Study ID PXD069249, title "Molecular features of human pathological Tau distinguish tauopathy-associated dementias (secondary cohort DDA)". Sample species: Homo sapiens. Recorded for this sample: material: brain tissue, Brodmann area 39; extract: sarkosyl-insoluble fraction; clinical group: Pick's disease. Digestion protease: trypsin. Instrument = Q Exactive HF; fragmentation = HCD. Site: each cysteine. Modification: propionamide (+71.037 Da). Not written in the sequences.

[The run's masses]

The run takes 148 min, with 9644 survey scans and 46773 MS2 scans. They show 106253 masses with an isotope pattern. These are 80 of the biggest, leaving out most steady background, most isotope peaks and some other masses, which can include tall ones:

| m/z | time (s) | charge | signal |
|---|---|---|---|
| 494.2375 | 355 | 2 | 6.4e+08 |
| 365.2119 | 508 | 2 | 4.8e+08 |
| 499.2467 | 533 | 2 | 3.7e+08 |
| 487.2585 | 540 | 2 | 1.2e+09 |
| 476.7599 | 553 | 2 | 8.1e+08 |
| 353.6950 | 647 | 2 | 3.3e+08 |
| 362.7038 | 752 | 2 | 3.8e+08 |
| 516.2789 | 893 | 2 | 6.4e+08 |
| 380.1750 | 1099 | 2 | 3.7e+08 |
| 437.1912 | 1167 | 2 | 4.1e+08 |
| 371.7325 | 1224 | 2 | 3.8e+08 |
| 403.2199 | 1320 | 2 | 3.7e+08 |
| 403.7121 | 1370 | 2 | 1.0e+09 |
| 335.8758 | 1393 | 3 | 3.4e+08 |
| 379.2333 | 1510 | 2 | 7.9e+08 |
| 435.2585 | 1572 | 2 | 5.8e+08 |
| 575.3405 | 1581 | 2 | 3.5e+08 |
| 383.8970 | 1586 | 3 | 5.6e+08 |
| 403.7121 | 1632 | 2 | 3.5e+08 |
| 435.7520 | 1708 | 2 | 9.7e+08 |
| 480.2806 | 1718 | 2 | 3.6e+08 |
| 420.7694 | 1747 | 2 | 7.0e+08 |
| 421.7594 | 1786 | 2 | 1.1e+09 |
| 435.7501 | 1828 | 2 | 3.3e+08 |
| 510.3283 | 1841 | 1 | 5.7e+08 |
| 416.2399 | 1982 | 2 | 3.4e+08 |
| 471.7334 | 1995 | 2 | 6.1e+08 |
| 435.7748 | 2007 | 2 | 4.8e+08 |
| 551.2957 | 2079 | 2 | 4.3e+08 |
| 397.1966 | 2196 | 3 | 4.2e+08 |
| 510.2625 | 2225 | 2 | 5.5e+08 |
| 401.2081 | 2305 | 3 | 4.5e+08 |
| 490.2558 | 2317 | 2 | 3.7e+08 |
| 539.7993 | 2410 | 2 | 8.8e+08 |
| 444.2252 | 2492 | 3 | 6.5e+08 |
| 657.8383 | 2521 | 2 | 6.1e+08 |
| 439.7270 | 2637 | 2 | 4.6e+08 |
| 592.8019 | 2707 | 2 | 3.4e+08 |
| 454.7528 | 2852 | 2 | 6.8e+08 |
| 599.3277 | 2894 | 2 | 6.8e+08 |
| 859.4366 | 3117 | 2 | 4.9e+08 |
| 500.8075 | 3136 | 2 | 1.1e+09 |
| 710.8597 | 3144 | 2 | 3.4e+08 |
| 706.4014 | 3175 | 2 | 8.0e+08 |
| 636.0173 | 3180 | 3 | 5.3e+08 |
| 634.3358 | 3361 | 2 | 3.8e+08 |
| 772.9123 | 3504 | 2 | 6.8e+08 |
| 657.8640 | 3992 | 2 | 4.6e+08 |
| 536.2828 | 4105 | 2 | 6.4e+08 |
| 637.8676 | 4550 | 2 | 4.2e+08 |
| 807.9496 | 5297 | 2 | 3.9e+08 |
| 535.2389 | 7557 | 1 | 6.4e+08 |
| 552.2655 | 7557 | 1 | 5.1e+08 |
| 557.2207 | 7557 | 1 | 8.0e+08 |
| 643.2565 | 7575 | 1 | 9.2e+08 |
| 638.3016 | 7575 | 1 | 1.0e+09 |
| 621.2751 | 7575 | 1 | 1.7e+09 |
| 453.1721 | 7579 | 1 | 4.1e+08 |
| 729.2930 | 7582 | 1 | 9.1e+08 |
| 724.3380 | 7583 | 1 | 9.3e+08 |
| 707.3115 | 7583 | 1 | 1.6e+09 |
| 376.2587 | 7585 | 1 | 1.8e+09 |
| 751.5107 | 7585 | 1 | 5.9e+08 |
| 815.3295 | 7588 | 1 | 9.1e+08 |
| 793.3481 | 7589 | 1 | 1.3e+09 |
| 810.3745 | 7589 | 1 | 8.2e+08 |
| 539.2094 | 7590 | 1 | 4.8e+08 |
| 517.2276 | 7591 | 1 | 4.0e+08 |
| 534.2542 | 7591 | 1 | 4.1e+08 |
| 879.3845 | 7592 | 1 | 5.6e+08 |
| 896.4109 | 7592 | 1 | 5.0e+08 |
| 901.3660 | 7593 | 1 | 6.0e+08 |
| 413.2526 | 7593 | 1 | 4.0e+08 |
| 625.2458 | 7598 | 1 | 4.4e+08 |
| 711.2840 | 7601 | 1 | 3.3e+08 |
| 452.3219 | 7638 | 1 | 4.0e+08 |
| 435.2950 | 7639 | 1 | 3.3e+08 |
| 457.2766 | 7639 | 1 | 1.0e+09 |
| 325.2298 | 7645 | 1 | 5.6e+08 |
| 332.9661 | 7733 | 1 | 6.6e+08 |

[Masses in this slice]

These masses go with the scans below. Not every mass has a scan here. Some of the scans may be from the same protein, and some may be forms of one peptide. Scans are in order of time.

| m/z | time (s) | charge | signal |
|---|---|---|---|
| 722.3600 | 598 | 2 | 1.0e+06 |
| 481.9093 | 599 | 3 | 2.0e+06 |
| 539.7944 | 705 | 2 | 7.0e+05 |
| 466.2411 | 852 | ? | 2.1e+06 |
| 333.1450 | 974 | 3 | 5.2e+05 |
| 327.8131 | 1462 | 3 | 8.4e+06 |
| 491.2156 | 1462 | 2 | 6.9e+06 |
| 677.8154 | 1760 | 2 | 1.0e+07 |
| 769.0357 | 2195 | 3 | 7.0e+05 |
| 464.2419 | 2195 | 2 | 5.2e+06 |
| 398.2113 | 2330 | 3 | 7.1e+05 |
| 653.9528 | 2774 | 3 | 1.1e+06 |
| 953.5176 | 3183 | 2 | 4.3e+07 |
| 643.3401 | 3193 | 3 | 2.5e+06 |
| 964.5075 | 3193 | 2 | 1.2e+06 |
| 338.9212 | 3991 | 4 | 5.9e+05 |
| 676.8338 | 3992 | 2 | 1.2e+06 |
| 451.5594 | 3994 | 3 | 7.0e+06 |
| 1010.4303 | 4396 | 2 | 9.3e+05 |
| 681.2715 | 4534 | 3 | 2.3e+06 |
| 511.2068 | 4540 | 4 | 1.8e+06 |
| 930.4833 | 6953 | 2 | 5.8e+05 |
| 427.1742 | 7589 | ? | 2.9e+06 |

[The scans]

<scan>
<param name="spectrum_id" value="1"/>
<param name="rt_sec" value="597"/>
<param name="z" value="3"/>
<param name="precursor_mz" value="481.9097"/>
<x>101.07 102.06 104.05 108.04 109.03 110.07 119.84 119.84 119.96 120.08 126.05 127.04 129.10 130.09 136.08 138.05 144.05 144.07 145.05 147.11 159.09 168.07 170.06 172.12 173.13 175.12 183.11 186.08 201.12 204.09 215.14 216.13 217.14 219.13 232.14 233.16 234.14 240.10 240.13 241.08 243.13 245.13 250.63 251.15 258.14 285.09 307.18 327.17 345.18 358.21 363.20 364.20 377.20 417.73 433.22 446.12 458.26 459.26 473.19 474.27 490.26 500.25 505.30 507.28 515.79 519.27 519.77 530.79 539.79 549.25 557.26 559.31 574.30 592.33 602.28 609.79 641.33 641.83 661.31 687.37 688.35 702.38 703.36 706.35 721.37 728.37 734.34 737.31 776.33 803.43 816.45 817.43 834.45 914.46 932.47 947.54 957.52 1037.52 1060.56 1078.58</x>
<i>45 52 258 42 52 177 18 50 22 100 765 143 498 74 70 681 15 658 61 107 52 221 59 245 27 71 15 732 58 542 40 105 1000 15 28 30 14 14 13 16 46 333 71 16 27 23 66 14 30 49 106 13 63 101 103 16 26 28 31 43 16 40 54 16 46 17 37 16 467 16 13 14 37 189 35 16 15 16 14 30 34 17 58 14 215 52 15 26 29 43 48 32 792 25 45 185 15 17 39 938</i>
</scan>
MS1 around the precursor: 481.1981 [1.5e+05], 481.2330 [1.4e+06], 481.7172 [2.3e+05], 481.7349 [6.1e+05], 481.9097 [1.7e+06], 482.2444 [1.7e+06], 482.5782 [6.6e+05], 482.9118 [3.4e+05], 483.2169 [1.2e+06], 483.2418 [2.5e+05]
Matches:
#1 MILESKTEK with O-linked sugar of composition HexNAc1Hex1 (+365.132 Da) (unlocalised), probability 0.90
Source protein: Versican core protein (VCAN, P13611)
Peaks accounted for: 217.14 (a2), 1078.58 (Y0), 834.45 (y7), 186.08 (HexNAc-H2O), 138.05 (HexNAc fragment), 144.07 (HexNAc fragment), 204.09 (HexNAc), 129.10 (y1-H2O), 539.79 (Y0++), 245.13 (b2), 104.05 (immonium M), 168.07 (HexNAc-2H2O), 721.37 (y6), 592.33 (y5), 947.54 (y8), 147.11 (y1), 216.13 (int SK), 417.73 (y7++), 130.09 (y1-NH3), 377.20 (y3), 703.36 (y6-H2O), 505.30 (y4), 102.06 (immonium E), 358.21 (b3), 816.45 (y7-H2O), 243.13 (int LE), 932.47 (b8), 474.27 (y8++), 803.43 (b7), 215.14 (int LE-CO), 574.30 (b5), 817.43 (y7-NH3), 345.18 (int ESK), 258.14 (y2-H2O), 458.26 (int LESK), 914.46 (b8-H2O), 702.38 (b6), 641.83 (Y1++ M+1), 641.33 (Y1++), 327.17 (int ESK-H2O)

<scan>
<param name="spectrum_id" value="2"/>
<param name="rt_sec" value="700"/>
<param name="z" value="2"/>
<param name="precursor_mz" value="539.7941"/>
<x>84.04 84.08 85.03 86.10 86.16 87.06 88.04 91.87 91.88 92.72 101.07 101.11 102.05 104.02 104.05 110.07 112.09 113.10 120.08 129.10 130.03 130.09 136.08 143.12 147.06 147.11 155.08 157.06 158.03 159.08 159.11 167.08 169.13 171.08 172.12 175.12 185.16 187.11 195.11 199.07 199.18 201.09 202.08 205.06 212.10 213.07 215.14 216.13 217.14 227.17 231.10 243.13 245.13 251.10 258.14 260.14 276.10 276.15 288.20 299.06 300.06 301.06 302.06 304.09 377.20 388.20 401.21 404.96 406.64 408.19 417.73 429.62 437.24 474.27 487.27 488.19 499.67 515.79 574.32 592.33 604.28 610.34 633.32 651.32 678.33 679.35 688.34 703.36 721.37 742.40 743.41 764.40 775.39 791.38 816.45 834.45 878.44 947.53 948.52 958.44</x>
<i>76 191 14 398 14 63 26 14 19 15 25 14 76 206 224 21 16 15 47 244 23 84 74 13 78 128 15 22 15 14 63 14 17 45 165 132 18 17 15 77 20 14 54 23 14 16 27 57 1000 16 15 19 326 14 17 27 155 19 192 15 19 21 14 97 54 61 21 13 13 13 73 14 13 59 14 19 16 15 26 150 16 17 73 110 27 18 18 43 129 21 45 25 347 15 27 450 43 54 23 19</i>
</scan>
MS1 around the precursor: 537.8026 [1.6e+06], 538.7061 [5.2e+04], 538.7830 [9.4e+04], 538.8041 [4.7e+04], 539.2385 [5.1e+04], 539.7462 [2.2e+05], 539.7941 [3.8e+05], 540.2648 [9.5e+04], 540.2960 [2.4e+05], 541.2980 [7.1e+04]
Matches:
#1 MILESKTEK, probability 0.99
Source protein: Versican core protein (VCAN, P13611)
Peaks accounted for: 217.14 (a2), 834.45 (y7), 86.10 (immonium L/I), 245.13 (b2), 129.10 (y1-H2O), 104.05 (immonium M), 84.08 (immonium K-NH3), 592.33 (y5), 721.37 (y6), 147.11 (y1), 130.09 (y1-NH3), 84.04 (immonium E-H2O), 102.05 (immonium E), 417.73 (y7++), 474.27 (y8++), 216.13 (int SK), 947.53 (y8), 377.20 (y3), 703.36 (y6-H2O), 215.14 (int LE-CO), 816.45 (y7-H2O), 574.32 (y5-H2O), 199.18 (int IL-CO), 243.13 (int LE), 276.15 (y2), 258.14 (y2-H2O), 227.17 (int IL), 231.10 (int TE), 101.11 (immonium K)

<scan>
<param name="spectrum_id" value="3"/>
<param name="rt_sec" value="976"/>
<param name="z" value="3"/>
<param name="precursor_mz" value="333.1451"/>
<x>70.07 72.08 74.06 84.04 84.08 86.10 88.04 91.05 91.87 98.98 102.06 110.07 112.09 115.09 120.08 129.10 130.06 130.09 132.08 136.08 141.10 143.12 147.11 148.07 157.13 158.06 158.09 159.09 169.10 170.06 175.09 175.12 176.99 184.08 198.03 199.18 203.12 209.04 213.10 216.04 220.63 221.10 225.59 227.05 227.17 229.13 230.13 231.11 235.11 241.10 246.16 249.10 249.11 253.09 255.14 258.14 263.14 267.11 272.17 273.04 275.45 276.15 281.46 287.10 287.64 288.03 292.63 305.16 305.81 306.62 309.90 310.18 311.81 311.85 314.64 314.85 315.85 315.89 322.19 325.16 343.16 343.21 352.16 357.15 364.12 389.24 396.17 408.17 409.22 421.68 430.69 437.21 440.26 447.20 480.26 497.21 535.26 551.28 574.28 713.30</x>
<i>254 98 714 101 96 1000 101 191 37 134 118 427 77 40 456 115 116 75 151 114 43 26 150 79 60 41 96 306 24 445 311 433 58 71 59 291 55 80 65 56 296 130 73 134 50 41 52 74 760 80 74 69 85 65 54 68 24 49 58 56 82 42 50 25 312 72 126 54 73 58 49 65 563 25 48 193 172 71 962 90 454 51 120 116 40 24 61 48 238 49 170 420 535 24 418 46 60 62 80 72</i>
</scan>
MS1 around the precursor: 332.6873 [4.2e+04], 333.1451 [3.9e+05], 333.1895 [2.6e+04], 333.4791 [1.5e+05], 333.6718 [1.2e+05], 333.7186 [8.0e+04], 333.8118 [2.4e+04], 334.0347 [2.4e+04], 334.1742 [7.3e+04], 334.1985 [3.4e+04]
Matches:
#1 M[Oxidation]FEHDFR, probability 0.99
Source protein: Versican core protein (VCAN, P13611)
Peaks accounted for: 322.19 (y2), 311.81 (precursor-CH4SO+++), 120.08 (immonium F), 343.16 (y5-H2O++), 175.12 (y1), 110.07 (immonium H), 437.21 (y3), 287.64 (y4++), 352.16 (y5++), 102.06 (immonium E), 88.04 (immonium D), 84.04 (immonium E-H2O), 158.09 (y1-NH3), 574.28 (y4), 112.09 (immonium R-NH3), 231.11 (b2-CH4SO), 305.16 (y2-NH3), 497.21 (b4-CH4SO)

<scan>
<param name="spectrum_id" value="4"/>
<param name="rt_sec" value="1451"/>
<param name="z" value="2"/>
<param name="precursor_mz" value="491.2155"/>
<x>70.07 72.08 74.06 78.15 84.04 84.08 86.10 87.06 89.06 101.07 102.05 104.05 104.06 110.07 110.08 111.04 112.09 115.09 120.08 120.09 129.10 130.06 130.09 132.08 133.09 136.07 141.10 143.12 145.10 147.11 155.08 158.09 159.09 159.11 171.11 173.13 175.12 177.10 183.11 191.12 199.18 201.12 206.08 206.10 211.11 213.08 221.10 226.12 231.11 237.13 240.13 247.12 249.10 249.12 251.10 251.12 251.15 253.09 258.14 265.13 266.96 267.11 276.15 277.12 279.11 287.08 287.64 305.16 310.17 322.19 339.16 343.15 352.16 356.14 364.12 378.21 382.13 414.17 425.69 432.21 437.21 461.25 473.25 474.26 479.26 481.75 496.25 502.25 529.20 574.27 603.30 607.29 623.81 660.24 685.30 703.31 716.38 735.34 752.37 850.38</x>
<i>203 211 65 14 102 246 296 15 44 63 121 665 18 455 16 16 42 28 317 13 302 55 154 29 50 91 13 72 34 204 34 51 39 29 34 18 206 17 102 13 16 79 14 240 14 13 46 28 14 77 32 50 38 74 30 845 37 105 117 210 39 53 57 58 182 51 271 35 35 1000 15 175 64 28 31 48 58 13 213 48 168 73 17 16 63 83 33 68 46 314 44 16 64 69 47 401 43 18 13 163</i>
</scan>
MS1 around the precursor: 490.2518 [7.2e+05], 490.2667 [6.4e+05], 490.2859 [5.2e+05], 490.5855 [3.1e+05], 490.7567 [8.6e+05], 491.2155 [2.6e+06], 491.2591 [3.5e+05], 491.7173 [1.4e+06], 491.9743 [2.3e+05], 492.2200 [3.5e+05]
Against scan 3, this peptide measures about 16.00 Da lighter. Recurring here: that scan's y1, y2, y3, y4, y4++ and y5++.
Matches:
#1 MFEHDFR, probability 0.99
Source protein: Versican core protein (VCAN, P13611)
Peaks accounted for: 322.19 (y2), 251.12 (a2), 104.05 (immonium M), 110.07 (immonium H), 703.31 (y5), 120.08 (immonium F), 574.27 (y4), 287.64 (y4++), 425.69 (y6++), 175.12 (y1), 279.11 (b2), 343.15 (y5-H2O++), 437.21 (y3), 850.38 (y6), 102.05 (immonium E), 253.09 (int HD), 84.04 (immonium E-H2O), 249.12 (int FE-CO), 660.24 (b5), 352.16 (y5++), 382.13 (int EHD), 277.12 (int FE), 267.11 (int EH), 158.09 (y1-NH3), 685.30 (y5-H2O), 529.20 (int FEHD), 112.09 (immonium R-NH3), 249.10 (int EH-H2O), 305.16 (y2-NH3), 364.12 (int EHD-H2O), 414.17 (int FEH)

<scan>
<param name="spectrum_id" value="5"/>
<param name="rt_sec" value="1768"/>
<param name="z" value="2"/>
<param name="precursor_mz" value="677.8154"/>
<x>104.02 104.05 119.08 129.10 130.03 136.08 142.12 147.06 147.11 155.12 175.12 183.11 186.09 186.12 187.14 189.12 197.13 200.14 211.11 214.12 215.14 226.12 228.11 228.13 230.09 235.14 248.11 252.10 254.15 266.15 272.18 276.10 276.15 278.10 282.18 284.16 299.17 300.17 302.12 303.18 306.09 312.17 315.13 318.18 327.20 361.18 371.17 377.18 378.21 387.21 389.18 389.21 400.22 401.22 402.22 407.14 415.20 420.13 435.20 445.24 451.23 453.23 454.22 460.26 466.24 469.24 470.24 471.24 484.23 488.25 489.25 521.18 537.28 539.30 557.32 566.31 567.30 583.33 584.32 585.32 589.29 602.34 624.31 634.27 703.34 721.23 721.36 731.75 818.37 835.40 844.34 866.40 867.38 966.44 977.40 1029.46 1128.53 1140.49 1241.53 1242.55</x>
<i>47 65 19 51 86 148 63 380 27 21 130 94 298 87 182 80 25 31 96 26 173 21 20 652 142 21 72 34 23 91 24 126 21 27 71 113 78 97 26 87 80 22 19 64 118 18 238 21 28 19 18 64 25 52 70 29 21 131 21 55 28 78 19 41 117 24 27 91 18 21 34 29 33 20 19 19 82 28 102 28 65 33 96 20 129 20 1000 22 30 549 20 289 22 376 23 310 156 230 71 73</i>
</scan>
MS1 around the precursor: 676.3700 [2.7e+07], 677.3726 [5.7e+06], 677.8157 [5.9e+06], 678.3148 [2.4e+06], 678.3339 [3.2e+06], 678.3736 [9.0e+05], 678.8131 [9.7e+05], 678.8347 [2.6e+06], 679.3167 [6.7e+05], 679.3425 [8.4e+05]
Matches:
#1 ITCMNPSAYQR, probability 0.99
Source protein: Versican core protein (VCAN, P13611)
Peaks accounted for: 721.36 (y6), 835.40 (y7), 966.44 (y8), 371.17 (b3-H2O), 1140.49 (y9), 187.14 (a2), 215.14 (b2), 136.08 (immonium Y), 420.13 (int CMN), 175.12 (y1), 466.24 (y3), 624.31 (y5), 303.18 (y2), 1241.53 (y10), 104.05 (immonium M), 537.28 (y4), 818.37 (y7-NH3), 407.14 (int TCM), 521.18 (int TCMN), 197.13 (b2-H2O), 634.27 (b5), 361.18 (y6++)
Probably mixed in: INVYYNEAAGNK (2+, m/z 678.33): 147.11 (y1), 228.13 (b2), 318.18 (y3), 327.20 (b3), 389.21 (y4), 589.29 (y6), 703.34 (y7), 866.40 (y8), 1029.46 (y9), 1128.53 (y10)

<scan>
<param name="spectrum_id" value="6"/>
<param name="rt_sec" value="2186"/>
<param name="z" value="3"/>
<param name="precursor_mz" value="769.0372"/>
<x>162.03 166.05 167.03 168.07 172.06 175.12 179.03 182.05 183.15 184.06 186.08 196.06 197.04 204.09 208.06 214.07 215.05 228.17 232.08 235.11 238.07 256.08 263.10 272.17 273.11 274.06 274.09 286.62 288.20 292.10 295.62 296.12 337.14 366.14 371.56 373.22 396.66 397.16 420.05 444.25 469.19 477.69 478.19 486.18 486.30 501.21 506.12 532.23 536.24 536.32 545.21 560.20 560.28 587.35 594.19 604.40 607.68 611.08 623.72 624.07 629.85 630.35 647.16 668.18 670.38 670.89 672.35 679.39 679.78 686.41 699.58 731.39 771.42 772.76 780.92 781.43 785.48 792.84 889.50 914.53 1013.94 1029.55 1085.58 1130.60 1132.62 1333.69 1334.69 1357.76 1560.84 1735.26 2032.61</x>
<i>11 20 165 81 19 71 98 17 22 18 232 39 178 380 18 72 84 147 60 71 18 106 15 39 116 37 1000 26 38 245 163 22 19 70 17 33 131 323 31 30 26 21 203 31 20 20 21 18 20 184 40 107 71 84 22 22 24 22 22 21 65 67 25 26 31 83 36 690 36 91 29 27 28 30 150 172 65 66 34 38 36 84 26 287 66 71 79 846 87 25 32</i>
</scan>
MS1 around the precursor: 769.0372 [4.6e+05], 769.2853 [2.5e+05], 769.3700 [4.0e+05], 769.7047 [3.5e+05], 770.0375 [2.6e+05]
Matches:
#1 VKTDEVVTLTPR with O-linked sugar of composition HexNAc1Hex1NeuAc2 (+947.323 Da); the site is not settled, probability 0.90
Source protein: Versican core protein (VCAN, P13611)
Peaks accounted for: 274.09 (NeuAc-H2O), 1357.76 (Y0), 679.39 (Y0++), 204.09 (HexNAc), 1130.60 (y10), 292.10 (NeuAc), 186.08 (HexNAc-H2O), 781.43 (Y1++ M+1), 780.92 (Y1++), 228.17 (b2), 686.41 (y6), 1560.84 (Y1), 587.35 (y5), 1029.55 (y9), 168.07 (HexNAc-2H2O), 175.12 (y1), 366.14 (HexHexNAc), 630.35 (y11++ M+1), 785.48 (y7), 629.85 (y11++), 272.17 (y2), 914.53 (y8), 672.35 (b6), 373.22 (y3), 444.25 (b4), 771.42 (b7), 486.30 (y4)

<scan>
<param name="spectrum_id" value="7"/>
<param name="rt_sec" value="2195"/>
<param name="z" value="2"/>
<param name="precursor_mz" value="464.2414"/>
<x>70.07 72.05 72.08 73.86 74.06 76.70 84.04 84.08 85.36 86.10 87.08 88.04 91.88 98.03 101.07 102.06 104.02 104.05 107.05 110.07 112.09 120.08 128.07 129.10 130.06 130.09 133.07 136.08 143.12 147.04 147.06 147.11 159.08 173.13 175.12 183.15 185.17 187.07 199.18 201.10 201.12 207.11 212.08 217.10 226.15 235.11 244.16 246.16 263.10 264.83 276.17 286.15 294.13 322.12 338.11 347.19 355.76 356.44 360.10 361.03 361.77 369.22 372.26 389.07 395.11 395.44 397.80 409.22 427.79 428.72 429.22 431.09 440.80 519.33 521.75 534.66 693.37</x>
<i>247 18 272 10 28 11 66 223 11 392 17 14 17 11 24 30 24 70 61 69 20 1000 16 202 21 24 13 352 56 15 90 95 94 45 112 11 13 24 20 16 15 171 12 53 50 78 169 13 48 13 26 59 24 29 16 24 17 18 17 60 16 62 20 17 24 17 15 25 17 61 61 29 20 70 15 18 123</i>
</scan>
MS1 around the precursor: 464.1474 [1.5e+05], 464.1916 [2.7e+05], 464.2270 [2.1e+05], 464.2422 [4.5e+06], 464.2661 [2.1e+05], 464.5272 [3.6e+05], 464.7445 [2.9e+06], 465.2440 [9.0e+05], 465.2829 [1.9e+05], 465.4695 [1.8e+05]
Matches:
#1 AYCFKPK, probability 0.99
Source protein: Versican core protein (VCAN, P13611)
Peaks accounted for: 120.08 (immonium F), 136.08 (immonium Y), 70.07 (immonium P), 84.08 (immonium K-NH3), 129.10 (y1-H2O), 207.11 (a2), 244.16 (y2), 693.37 (y5), 147.11 (y1), 235.11 (b2), 519.33 (y4), 429.22 (y6++ M+1), 428.72 (y6++), 217.10 (b2-H2O), 226.15 (y2-H2O), 322.12 (int CF), 276.17 (int FK), 347.19 (y5++), 130.09 (y1-NH3), 294.13 (int CF-CO), 372.26 (y3)

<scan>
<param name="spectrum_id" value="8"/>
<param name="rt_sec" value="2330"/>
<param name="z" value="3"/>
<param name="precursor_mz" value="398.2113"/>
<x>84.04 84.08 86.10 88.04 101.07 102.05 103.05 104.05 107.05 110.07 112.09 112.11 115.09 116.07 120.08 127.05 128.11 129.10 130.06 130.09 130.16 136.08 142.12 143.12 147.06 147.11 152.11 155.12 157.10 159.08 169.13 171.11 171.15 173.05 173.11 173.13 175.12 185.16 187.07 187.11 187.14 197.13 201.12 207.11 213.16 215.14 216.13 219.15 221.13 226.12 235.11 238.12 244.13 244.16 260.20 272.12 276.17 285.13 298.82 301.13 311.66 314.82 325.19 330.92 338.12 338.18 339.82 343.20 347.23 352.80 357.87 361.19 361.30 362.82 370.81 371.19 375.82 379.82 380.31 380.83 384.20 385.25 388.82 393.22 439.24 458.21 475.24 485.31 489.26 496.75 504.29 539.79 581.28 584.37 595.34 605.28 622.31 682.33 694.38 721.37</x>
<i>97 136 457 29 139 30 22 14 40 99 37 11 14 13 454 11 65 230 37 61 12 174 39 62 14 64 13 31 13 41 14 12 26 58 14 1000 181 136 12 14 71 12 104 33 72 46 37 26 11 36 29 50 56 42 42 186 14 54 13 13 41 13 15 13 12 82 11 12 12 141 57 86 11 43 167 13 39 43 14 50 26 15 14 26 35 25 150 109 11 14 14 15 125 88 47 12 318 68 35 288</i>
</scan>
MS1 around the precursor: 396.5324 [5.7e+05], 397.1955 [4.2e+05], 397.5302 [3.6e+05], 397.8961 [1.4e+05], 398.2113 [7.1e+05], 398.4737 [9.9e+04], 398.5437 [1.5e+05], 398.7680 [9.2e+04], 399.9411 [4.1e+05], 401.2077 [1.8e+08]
Matches:
#1 TVDGVVFHYR, probability 0.90
Source protein: Versican core protein (VCAN, P13611)
Peaks accounted for: 173.13 (a2), 120.08 (immonium F), 622.31 (y4), 721.37 (y5), 129.10 (int GV-CO), 272.12 (int VDG), 175.12 (y1), 136.08 (immonium Y), 475.24 (y3), 201.12 (b2), 110.07 (immonium H), 361.19 (y5++), 338.18 (y2), 173.05 (int DG), 285.13 (int FH), 238.12 (y3++), 311.66 (y4++), 112.09 (immonium R-NH3), 439.24 (y7++), 88.04 (immonium D), 384.20 (int VFH), 458.21 (y3-NH3), 496.75 (y8++), 371.19 (int VDGV), 157.10 (int GV), 301.13 (int HY), 605.28 (y4-NH3)

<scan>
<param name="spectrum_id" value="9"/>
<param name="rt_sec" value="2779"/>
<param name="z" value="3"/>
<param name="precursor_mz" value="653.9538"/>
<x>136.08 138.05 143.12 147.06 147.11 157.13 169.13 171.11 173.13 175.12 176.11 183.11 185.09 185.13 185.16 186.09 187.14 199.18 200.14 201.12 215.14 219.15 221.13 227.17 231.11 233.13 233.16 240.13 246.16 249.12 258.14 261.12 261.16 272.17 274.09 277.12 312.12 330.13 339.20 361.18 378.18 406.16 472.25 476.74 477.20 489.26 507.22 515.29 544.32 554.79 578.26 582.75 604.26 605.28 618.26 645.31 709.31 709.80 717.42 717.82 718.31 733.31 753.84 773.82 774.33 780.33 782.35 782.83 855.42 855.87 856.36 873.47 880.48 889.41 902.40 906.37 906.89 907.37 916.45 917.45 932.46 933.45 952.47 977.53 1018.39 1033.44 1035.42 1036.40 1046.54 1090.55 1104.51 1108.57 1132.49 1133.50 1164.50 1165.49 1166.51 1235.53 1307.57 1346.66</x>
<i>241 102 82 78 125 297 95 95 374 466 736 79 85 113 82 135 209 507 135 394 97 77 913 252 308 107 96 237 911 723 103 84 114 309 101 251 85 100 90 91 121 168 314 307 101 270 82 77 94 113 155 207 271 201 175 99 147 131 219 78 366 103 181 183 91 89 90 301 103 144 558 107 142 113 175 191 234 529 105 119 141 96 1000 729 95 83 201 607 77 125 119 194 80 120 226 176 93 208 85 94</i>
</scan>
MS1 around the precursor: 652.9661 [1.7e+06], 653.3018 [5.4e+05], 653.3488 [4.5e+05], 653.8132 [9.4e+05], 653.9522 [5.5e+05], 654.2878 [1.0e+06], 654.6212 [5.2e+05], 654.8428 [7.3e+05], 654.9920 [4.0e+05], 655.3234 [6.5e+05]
Matches:
#1 FTFEEAAKECEN[Deamidated]QDAR, probability 0.70
#2 FTFEEAAKECENQ[Deamidated]DAR, probability 0.25
Same sequence; the site is what is uncertain.
Source protein: Versican core protein (VCAN, P13611)
Fragments explained for the leading candidate: 221.13 (a2), 246.16 (y2), 249.12 (b2), 1036.40 (y8), 856.36 (y14++), 907.37 (y7), 175.12 (y1), 718.31 (y12++), 231.11 (b2-H2O), 782.83 (y13++), 604.26 (y5), 906.89 (y15++), 1164.50 (y9), 1235.53 (y10), 582.75 (y9++), 605.28 (b10-H2O++), 773.82 (y13-H2O++), 618.26 (y10++), 406.16 (int FEE), 709.31 (y12-H2O++), 709.80 (y12-NH3++), 378.18 (b3-H2O), 733.31 (y6), 477.20 (int FEEA), 330.13 (int EEA), 1018.39 (y8-H2O), 361.18 (y3), 312.12 (int EEA-H2O), 507.22 (b4-H2O)

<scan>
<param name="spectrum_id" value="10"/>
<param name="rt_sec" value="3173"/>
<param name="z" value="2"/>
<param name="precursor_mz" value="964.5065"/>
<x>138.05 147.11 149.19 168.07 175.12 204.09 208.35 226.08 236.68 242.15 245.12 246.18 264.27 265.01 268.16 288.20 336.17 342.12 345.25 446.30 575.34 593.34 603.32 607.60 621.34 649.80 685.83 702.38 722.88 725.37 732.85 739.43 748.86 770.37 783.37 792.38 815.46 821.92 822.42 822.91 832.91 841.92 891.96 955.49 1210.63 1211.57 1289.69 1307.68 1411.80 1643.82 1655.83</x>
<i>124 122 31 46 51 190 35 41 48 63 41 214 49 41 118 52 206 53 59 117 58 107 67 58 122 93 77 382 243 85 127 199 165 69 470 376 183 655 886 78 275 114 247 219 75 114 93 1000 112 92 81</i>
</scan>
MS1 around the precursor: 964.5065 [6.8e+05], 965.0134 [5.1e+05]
Matches:
#1 VSVPTHPEAVGDASLTVVK plus a sodium ion in place of a proton (+21.982 Da), site not determined, probability 0.90
Source protein: Versican core protein (VCAN, P13611)
Peaks accounted for: 1307.68 (y13), 822.42 (y16++ M+1), 821.92 (y16++), 783.37 (b16-H2O++), 792.38 (b16++), 832.91 (b17-H2O++), 722.88 (y14++), 955.49 (precursor-H2O++), 246.18 (y2), 336.17 (int PTH), 815.46 (y8-NH3), 732.85 (b15-H2O++), 147.11 (y1), 621.34 (b6), 268.16 (b3-H2O), 446.30 (y4), 1211.57 (b12), 841.92 (b17++), 593.34 (a6), 1210.63 (y12), 603.32 (b6-H2O), 345.25 (y3)

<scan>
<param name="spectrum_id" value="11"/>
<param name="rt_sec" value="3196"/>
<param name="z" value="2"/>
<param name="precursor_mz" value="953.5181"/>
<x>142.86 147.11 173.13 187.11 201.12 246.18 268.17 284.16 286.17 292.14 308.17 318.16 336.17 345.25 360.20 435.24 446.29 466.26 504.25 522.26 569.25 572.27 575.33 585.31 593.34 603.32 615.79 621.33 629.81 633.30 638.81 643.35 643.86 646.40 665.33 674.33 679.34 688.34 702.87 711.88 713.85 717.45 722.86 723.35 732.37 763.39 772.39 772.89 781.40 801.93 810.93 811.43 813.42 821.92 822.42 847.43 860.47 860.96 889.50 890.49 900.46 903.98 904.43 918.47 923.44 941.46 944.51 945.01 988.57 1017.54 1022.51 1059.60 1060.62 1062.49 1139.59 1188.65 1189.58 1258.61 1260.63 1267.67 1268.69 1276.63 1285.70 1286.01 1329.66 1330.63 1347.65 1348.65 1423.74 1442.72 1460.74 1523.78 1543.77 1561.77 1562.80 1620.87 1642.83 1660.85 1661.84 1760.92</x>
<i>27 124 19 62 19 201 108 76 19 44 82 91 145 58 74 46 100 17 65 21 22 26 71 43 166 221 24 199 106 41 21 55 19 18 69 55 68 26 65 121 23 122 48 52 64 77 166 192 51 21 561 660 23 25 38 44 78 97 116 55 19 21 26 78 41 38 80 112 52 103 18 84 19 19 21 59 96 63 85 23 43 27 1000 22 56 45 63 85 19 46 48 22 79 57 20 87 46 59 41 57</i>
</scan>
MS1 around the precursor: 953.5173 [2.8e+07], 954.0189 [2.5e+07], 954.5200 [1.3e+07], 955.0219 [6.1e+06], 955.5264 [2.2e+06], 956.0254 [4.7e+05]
Relative to scan 10, this peptide measures about 21.98 Da lighter. Recurring here: scan 10's b6, y1, y2, y3 and y4. Moved by the same mass, divided by the ion's charge: scan 10's b12 to 1189.58, b16++ to 781.40, y12 to 1188.65, y13 to 1285.70, y14++ to 711.88.
Matches:
#1 VSVPTHPEAVGDASLTVVK, probability 0.99
Source protein: Versican core protein (VCAN, P13611)
Peaks accounted for: 1285.70 (y13), 811.43 (y16++ M+1), 810.93 (y16++), 603.32 (b6-H2O), 246.18 (y2), 621.33 (b6), 772.89 (b16-H2O++ M+1), 593.34 (a6), 772.39 (b16-H2O++), 336.17 (int PTH), 147.11 (y1), 717.45 (y7), 711.88 (y14++), 889.50 (y9), 945.01 (precursor-NH3++), 268.17 (b3-H2O), 1017.54 (b10), 446.29 (y4), 860.96 (y17++ M+1), 1189.58 (b12), 318.16 (int PTH-H2O), 1620.87 (y16), 1348.65 (b14 M+1), 1260.63 (b13), 1059.60 (y11), 944.51 (precursor-H2O++), 1543.77 (b16-H2O), 860.47 (y17++), 918.47 (b9), 284.16 (int SVP), 665.33 (b14-H2O++), 702.87 (y14-H2O++), 1347.65 (b14), 187.11 (b2), 1188.65 (y12), 1660.85 (b17), 345.25 (y3), 1561.77 (b16), 643.35 (y13++), 674.33 (b14++), 988.57 (y10), 781.40 (b16++), 1460.74 (b15), 1442.72 (b15-H2O), 1642.83 (b17-H2O), 435.24 (int VPTH), 847.43 (b8), 633.30 (int PTHPEA), 822.42 (b17-H2O++ M+1), 821.92 (b17-H2O++), 903.98 (y18++), 801.93 (y16-H2O++), 201.12 (int SL), 173.13 (int SL-CO), 286.17 (b3), 900.46 (b9-H2O), 466.26 (b5-H2O)

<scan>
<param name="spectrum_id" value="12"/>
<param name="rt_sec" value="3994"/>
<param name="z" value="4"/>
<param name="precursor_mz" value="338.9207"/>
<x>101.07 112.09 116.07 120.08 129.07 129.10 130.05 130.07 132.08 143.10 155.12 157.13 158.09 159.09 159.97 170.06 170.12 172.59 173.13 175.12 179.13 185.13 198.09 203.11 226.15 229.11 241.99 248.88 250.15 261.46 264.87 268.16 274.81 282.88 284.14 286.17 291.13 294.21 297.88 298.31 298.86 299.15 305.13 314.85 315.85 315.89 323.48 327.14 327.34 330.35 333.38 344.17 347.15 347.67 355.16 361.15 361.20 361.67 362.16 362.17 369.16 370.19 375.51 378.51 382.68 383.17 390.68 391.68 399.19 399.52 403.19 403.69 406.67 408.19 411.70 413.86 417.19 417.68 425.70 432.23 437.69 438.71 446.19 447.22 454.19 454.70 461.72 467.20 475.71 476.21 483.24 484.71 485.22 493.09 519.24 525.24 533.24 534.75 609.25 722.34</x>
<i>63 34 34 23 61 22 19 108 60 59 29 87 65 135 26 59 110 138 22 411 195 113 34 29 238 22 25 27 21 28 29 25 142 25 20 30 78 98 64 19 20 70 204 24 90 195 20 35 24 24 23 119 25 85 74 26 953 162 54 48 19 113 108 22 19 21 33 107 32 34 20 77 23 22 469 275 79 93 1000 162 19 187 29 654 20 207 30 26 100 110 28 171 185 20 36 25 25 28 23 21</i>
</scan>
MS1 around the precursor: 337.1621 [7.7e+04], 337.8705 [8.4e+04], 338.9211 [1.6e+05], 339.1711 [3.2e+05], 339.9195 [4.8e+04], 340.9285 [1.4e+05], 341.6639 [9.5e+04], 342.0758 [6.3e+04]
Matches:
#1 LATVGELQAAWR, carrying a calcium ion in place of two protons (+37.947 Da) at an undetermined site, probability 0.90
Source protein: Versican core protein (VCAN, P13611)
Peaks accounted for: 361.20 (y2), 175.12 (y1), 485.22 (y8++ M+1), 484.71 (y8++), 432.23 (y3), 172.59 (y2-NH3++), 159.09 (immonium W), 344.17 (y2-NH3), 185.13 (b2), 476.21 (y8-H2O++ M+1), 475.71 (y8-H2O++), 157.13 (a2), 158.09 (y1-NH3), 101.07 (immonium Q), 112.09 (immonium R-NH3), 286.17 (b3), 268.16 (b3-H2O), 609.25 (b6), 722.34 (b7)

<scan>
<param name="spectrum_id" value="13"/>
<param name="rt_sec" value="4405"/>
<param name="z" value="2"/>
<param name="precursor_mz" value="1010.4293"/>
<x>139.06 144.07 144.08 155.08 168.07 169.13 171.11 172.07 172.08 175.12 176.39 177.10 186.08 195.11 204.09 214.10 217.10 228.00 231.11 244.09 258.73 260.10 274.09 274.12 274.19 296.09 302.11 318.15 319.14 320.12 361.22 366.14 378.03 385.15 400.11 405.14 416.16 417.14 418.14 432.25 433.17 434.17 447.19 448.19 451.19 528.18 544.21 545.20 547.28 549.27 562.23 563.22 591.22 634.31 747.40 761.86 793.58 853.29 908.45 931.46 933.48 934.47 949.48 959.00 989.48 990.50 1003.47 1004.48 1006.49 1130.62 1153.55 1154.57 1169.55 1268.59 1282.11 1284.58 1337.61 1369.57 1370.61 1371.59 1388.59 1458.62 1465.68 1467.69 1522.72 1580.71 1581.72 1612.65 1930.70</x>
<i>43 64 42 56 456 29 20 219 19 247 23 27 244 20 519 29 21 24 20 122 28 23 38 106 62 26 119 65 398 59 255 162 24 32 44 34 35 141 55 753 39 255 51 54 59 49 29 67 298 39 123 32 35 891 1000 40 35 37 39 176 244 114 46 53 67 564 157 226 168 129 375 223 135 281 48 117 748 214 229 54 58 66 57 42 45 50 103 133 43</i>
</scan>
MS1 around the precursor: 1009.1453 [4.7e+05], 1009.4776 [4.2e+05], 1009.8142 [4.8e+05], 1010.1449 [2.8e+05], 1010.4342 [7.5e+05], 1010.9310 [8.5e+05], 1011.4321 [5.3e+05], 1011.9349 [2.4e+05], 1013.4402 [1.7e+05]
Matches:
#1 NGFDQCDYGW[Oxidation]LSDASVR, probability 0.40
#2 none of these, probability 0.60
Source protein: Versican core protein (VCAN, P13611), if the peptide is right
Peaks accounted for: 747.40 (y7), 634.31 (y6), 432.25 (y4), 319.14 (b3), 547.28 (y5), 434.17 (b4), 361.22 (y3), 175.12 (y1), 172.07 (b2), 931.46 (y8-H2O), 1006.49 (y9), 417.14 (b4-NH3), 1169.55 (y10), 562.23 (b5), 244.09 (int DQ), 302.11 (b3-NH3), 1284.58 (y11), 545.20 (b5-NH3), 1458.62 (y12), 274.19 (y2), 320.12 (int GFD), 418.14 (int DQC), 144.08 (a2), 416.16 (b4-H2O), 544.21 (b5-H2O), 260.10 (int GW[Oxidation])

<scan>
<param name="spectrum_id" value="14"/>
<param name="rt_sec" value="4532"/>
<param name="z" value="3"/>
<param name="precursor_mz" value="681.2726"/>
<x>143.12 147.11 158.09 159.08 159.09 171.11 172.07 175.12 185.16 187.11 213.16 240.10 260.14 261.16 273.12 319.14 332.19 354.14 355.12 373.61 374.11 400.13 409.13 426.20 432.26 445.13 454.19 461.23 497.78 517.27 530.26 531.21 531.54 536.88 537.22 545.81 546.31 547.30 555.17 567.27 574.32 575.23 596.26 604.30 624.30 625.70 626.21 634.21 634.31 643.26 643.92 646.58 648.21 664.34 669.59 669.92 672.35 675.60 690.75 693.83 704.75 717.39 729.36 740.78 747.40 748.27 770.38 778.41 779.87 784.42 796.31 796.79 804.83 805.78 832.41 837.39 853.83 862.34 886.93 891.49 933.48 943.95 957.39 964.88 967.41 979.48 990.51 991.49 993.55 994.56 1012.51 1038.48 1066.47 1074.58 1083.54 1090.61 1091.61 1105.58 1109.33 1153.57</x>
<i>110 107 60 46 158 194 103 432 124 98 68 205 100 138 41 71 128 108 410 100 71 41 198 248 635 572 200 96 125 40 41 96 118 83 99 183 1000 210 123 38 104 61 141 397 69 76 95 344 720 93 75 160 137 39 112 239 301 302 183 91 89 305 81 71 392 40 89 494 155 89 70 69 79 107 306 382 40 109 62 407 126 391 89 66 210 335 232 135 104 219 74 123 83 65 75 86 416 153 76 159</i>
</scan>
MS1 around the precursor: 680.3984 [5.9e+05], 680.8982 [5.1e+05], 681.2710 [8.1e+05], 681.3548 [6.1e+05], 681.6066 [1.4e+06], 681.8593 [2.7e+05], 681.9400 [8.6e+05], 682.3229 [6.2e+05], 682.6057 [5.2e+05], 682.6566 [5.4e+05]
Matches:
#1 NGFDQCDYGWLSDASVR plus a calcium ion in place of two protons (+37.947 Da), site not determined, probability 0.90
Source protein: Versican core protein (VCAN, P13611)
Peaks accounted for: 634.31 (y6), 432.26 (y4), 175.12 (y1), 747.40 (y7), 675.60 (precursor-NH3+++), 990.51 (y9), 1153.57 (y10), 159.09 (immonium W), 933.48 (y8), 862.34 (y14++), 172.07 (b2), 643.26 (y16+++), 804.83 (y13++), 1109.33 (b9), 319.14 (b3), 796.31 (y13-NH3++), 575.23 (y14+++), 158.09 (y1-NH3), 530.26 (y5-NH3), 853.83 (y14-NH3++)

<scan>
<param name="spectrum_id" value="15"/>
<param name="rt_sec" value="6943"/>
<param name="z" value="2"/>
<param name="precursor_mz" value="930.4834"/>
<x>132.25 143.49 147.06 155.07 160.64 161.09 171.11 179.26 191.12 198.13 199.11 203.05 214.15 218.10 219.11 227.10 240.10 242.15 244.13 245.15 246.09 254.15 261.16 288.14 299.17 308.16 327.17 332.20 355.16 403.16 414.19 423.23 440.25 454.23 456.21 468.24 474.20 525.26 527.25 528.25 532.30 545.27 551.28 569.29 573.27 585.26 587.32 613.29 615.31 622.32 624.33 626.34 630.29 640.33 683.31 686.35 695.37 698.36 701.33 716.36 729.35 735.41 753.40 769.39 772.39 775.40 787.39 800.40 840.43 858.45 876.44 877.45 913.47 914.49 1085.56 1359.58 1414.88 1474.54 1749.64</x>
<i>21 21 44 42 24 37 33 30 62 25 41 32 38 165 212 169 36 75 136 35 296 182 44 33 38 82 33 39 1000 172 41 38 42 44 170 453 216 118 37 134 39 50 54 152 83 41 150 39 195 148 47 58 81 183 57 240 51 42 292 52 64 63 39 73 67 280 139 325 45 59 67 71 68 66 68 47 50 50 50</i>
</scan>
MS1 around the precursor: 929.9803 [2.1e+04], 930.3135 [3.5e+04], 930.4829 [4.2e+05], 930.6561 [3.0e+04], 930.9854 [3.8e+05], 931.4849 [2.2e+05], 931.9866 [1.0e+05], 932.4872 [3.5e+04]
Matches:
#1 ACLDVGAVIATPEQLFAA, probability 0.99
Source protein: Versican core protein (VCAN, P13611)
Peaks accounted for: 355.16 (int PEQ), 468.24 (int PEQL), 800.40 (b8), 246.09 (b2), 701.33 (b7), 775.40 (y7), 686.35 (int PEQLFA), 474.20 (b4), 615.31 (int PEQLF), 403.16 (int CLD), 456.21 (int TPEQ), 218.10 (a2), 573.27 (b5), 308.16 (y3), 630.29 (b6), 877.45 (y8 M+1), 913.47 (b9), 1085.56 (b11), 876.44 (y8), 772.39 (a8), 683.31 (b7-H2O), 161.09 (y2)

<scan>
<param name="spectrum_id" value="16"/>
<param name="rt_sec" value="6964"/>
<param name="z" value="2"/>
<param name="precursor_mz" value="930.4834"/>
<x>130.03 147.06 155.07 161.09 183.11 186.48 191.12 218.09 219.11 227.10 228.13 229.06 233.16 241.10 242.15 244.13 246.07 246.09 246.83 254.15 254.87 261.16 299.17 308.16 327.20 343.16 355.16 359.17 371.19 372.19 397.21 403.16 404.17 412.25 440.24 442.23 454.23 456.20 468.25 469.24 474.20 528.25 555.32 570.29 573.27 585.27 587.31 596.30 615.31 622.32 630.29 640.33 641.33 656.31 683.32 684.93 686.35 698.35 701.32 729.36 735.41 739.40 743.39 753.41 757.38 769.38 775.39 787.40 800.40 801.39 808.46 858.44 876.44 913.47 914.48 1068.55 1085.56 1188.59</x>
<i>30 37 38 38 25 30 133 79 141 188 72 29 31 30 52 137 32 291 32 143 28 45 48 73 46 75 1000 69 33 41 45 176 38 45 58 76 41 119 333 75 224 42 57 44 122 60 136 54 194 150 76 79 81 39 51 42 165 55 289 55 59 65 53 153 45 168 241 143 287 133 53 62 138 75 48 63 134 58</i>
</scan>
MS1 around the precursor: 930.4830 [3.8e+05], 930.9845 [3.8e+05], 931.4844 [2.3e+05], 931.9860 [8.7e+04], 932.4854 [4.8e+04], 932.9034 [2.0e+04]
The same precursor as scan 15 and at about the same time. Shared peaks include that scan's b7, b8, b9, b11, y2, y3, y7 and y8.
Matches:
#1 ACLDVGAVIATPEQLFAA, probability 0.99
Source protein: Versican core protein (VCAN, P13611)
Peaks accounted for: 355.16 (int PEQ), 468.25 (int PEQL), 246.09 (b2), 701.32 (b7), 800.40 (b8), 775.39 (y7), 474.20 (b4), 615.31 (int PEQLF), 403.16 (int CLD), 686.35 (int PEQLFA), 876.44 (y8), 1085.56 (b11), 573.27 (b5), 218.09 (a2), 630.29 (b6), 913.47 (b9), 343.16 (int DVGA), 308.16 (y3), 228.13 (int VGA), 359.17 (b3), 858.44 (y8-H2O), 683.32 (b7-H2O), 327.20 (int VGAV), 757.38 (y7-H2O), 161.09 (y2), 371.19 (int EQL)

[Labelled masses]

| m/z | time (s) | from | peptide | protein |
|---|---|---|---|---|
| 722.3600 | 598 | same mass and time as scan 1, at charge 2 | MILESKTEK with O-linked sugar of composition HexNAc1Hex1 (+365.132 Da); the site is not settled | VCAN |
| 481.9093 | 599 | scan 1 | MILESKTEK with O-linked sugar of composition HexNAc1Hex1 (+365.132 Da); the site is not settled | VCAN |
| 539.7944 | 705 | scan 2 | MILESKTEK | VCAN |
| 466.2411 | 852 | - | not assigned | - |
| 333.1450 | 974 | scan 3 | M[Oxidation]FEHDFR | VCAN |
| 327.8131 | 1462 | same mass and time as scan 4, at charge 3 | MFEHDFR | VCAN |
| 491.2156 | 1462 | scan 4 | MFEHDFR | VCAN |
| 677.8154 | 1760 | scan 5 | ITCMNPSAYQR | VCAN |
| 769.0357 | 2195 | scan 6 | VKTDEVVTLTPR with O-linked sugar of composition HexNAc1Hex1NeuAc2 (+947.323 Da) (unlocalised) | VCAN |
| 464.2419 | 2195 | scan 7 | AYCFKPK | VCAN |
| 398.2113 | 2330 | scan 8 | TVDGVVFHYR | VCAN |
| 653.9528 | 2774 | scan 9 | FTFEEAAKECEN[Deamidated]QDAR (site uncertain) | VCAN |
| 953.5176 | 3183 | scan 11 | VSVPTHPEAVGDASLTVVK | VCAN |
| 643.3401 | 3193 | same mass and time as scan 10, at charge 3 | VSVPTHPEAVGDASLTVVK plus a sodium ion in place of a proton (+21.982 Da), site not determined | VCAN |
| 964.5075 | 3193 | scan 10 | VSVPTHPEAVGDASLTVVK + a sodium ion in place of a proton (+21.982 Da) (site open) | VCAN |
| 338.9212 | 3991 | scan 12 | LATVGELQAAWR with a calcium ion in place of two protons (+37.947 Da) (unlocalised) | VCAN |
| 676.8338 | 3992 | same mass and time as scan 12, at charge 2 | LATVGELQAAWR and a calcium ion in place of two protons (+37.947 Da), position not fixed by the fragments | VCAN |
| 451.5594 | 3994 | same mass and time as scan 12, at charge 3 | LATVGELQAAWR with a calcium ion in place of two protons (+37.947 Da) (unlocalised) | VCAN |
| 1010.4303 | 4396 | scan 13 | NGFDQCDYGW[Oxidation]LSDASVR (only a guess) | VCAN, if the peptide is right |
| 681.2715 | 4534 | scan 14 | NGFDQCDYGWLSDASVR plus a calcium ion in place of two protons (+37.947 Da), site not determined | VCAN |
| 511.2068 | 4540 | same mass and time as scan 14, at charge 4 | NGFDQCDYGWLSDASVR with a calcium ion in place of two protons (+37.947 Da) (unlocalised) | VCAN |
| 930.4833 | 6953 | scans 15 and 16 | ACLDVGAVIATPEQLFAA | VCAN |
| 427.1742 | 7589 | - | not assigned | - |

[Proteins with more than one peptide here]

- Scans 1, 2, 3, 4, 5, 6, 7, 8, 9, 10, 11, 12, 14, 15 and 16: 11 peptides of Versican core protein (VCAN, P13611). These scans cover residues 101-119, 146-155, 171-188, 261-305, 343-349, 525-533, 1114-1125, 3232-3238 and 3350-3360 of its 3396 residues. Scan 13 may belong here too.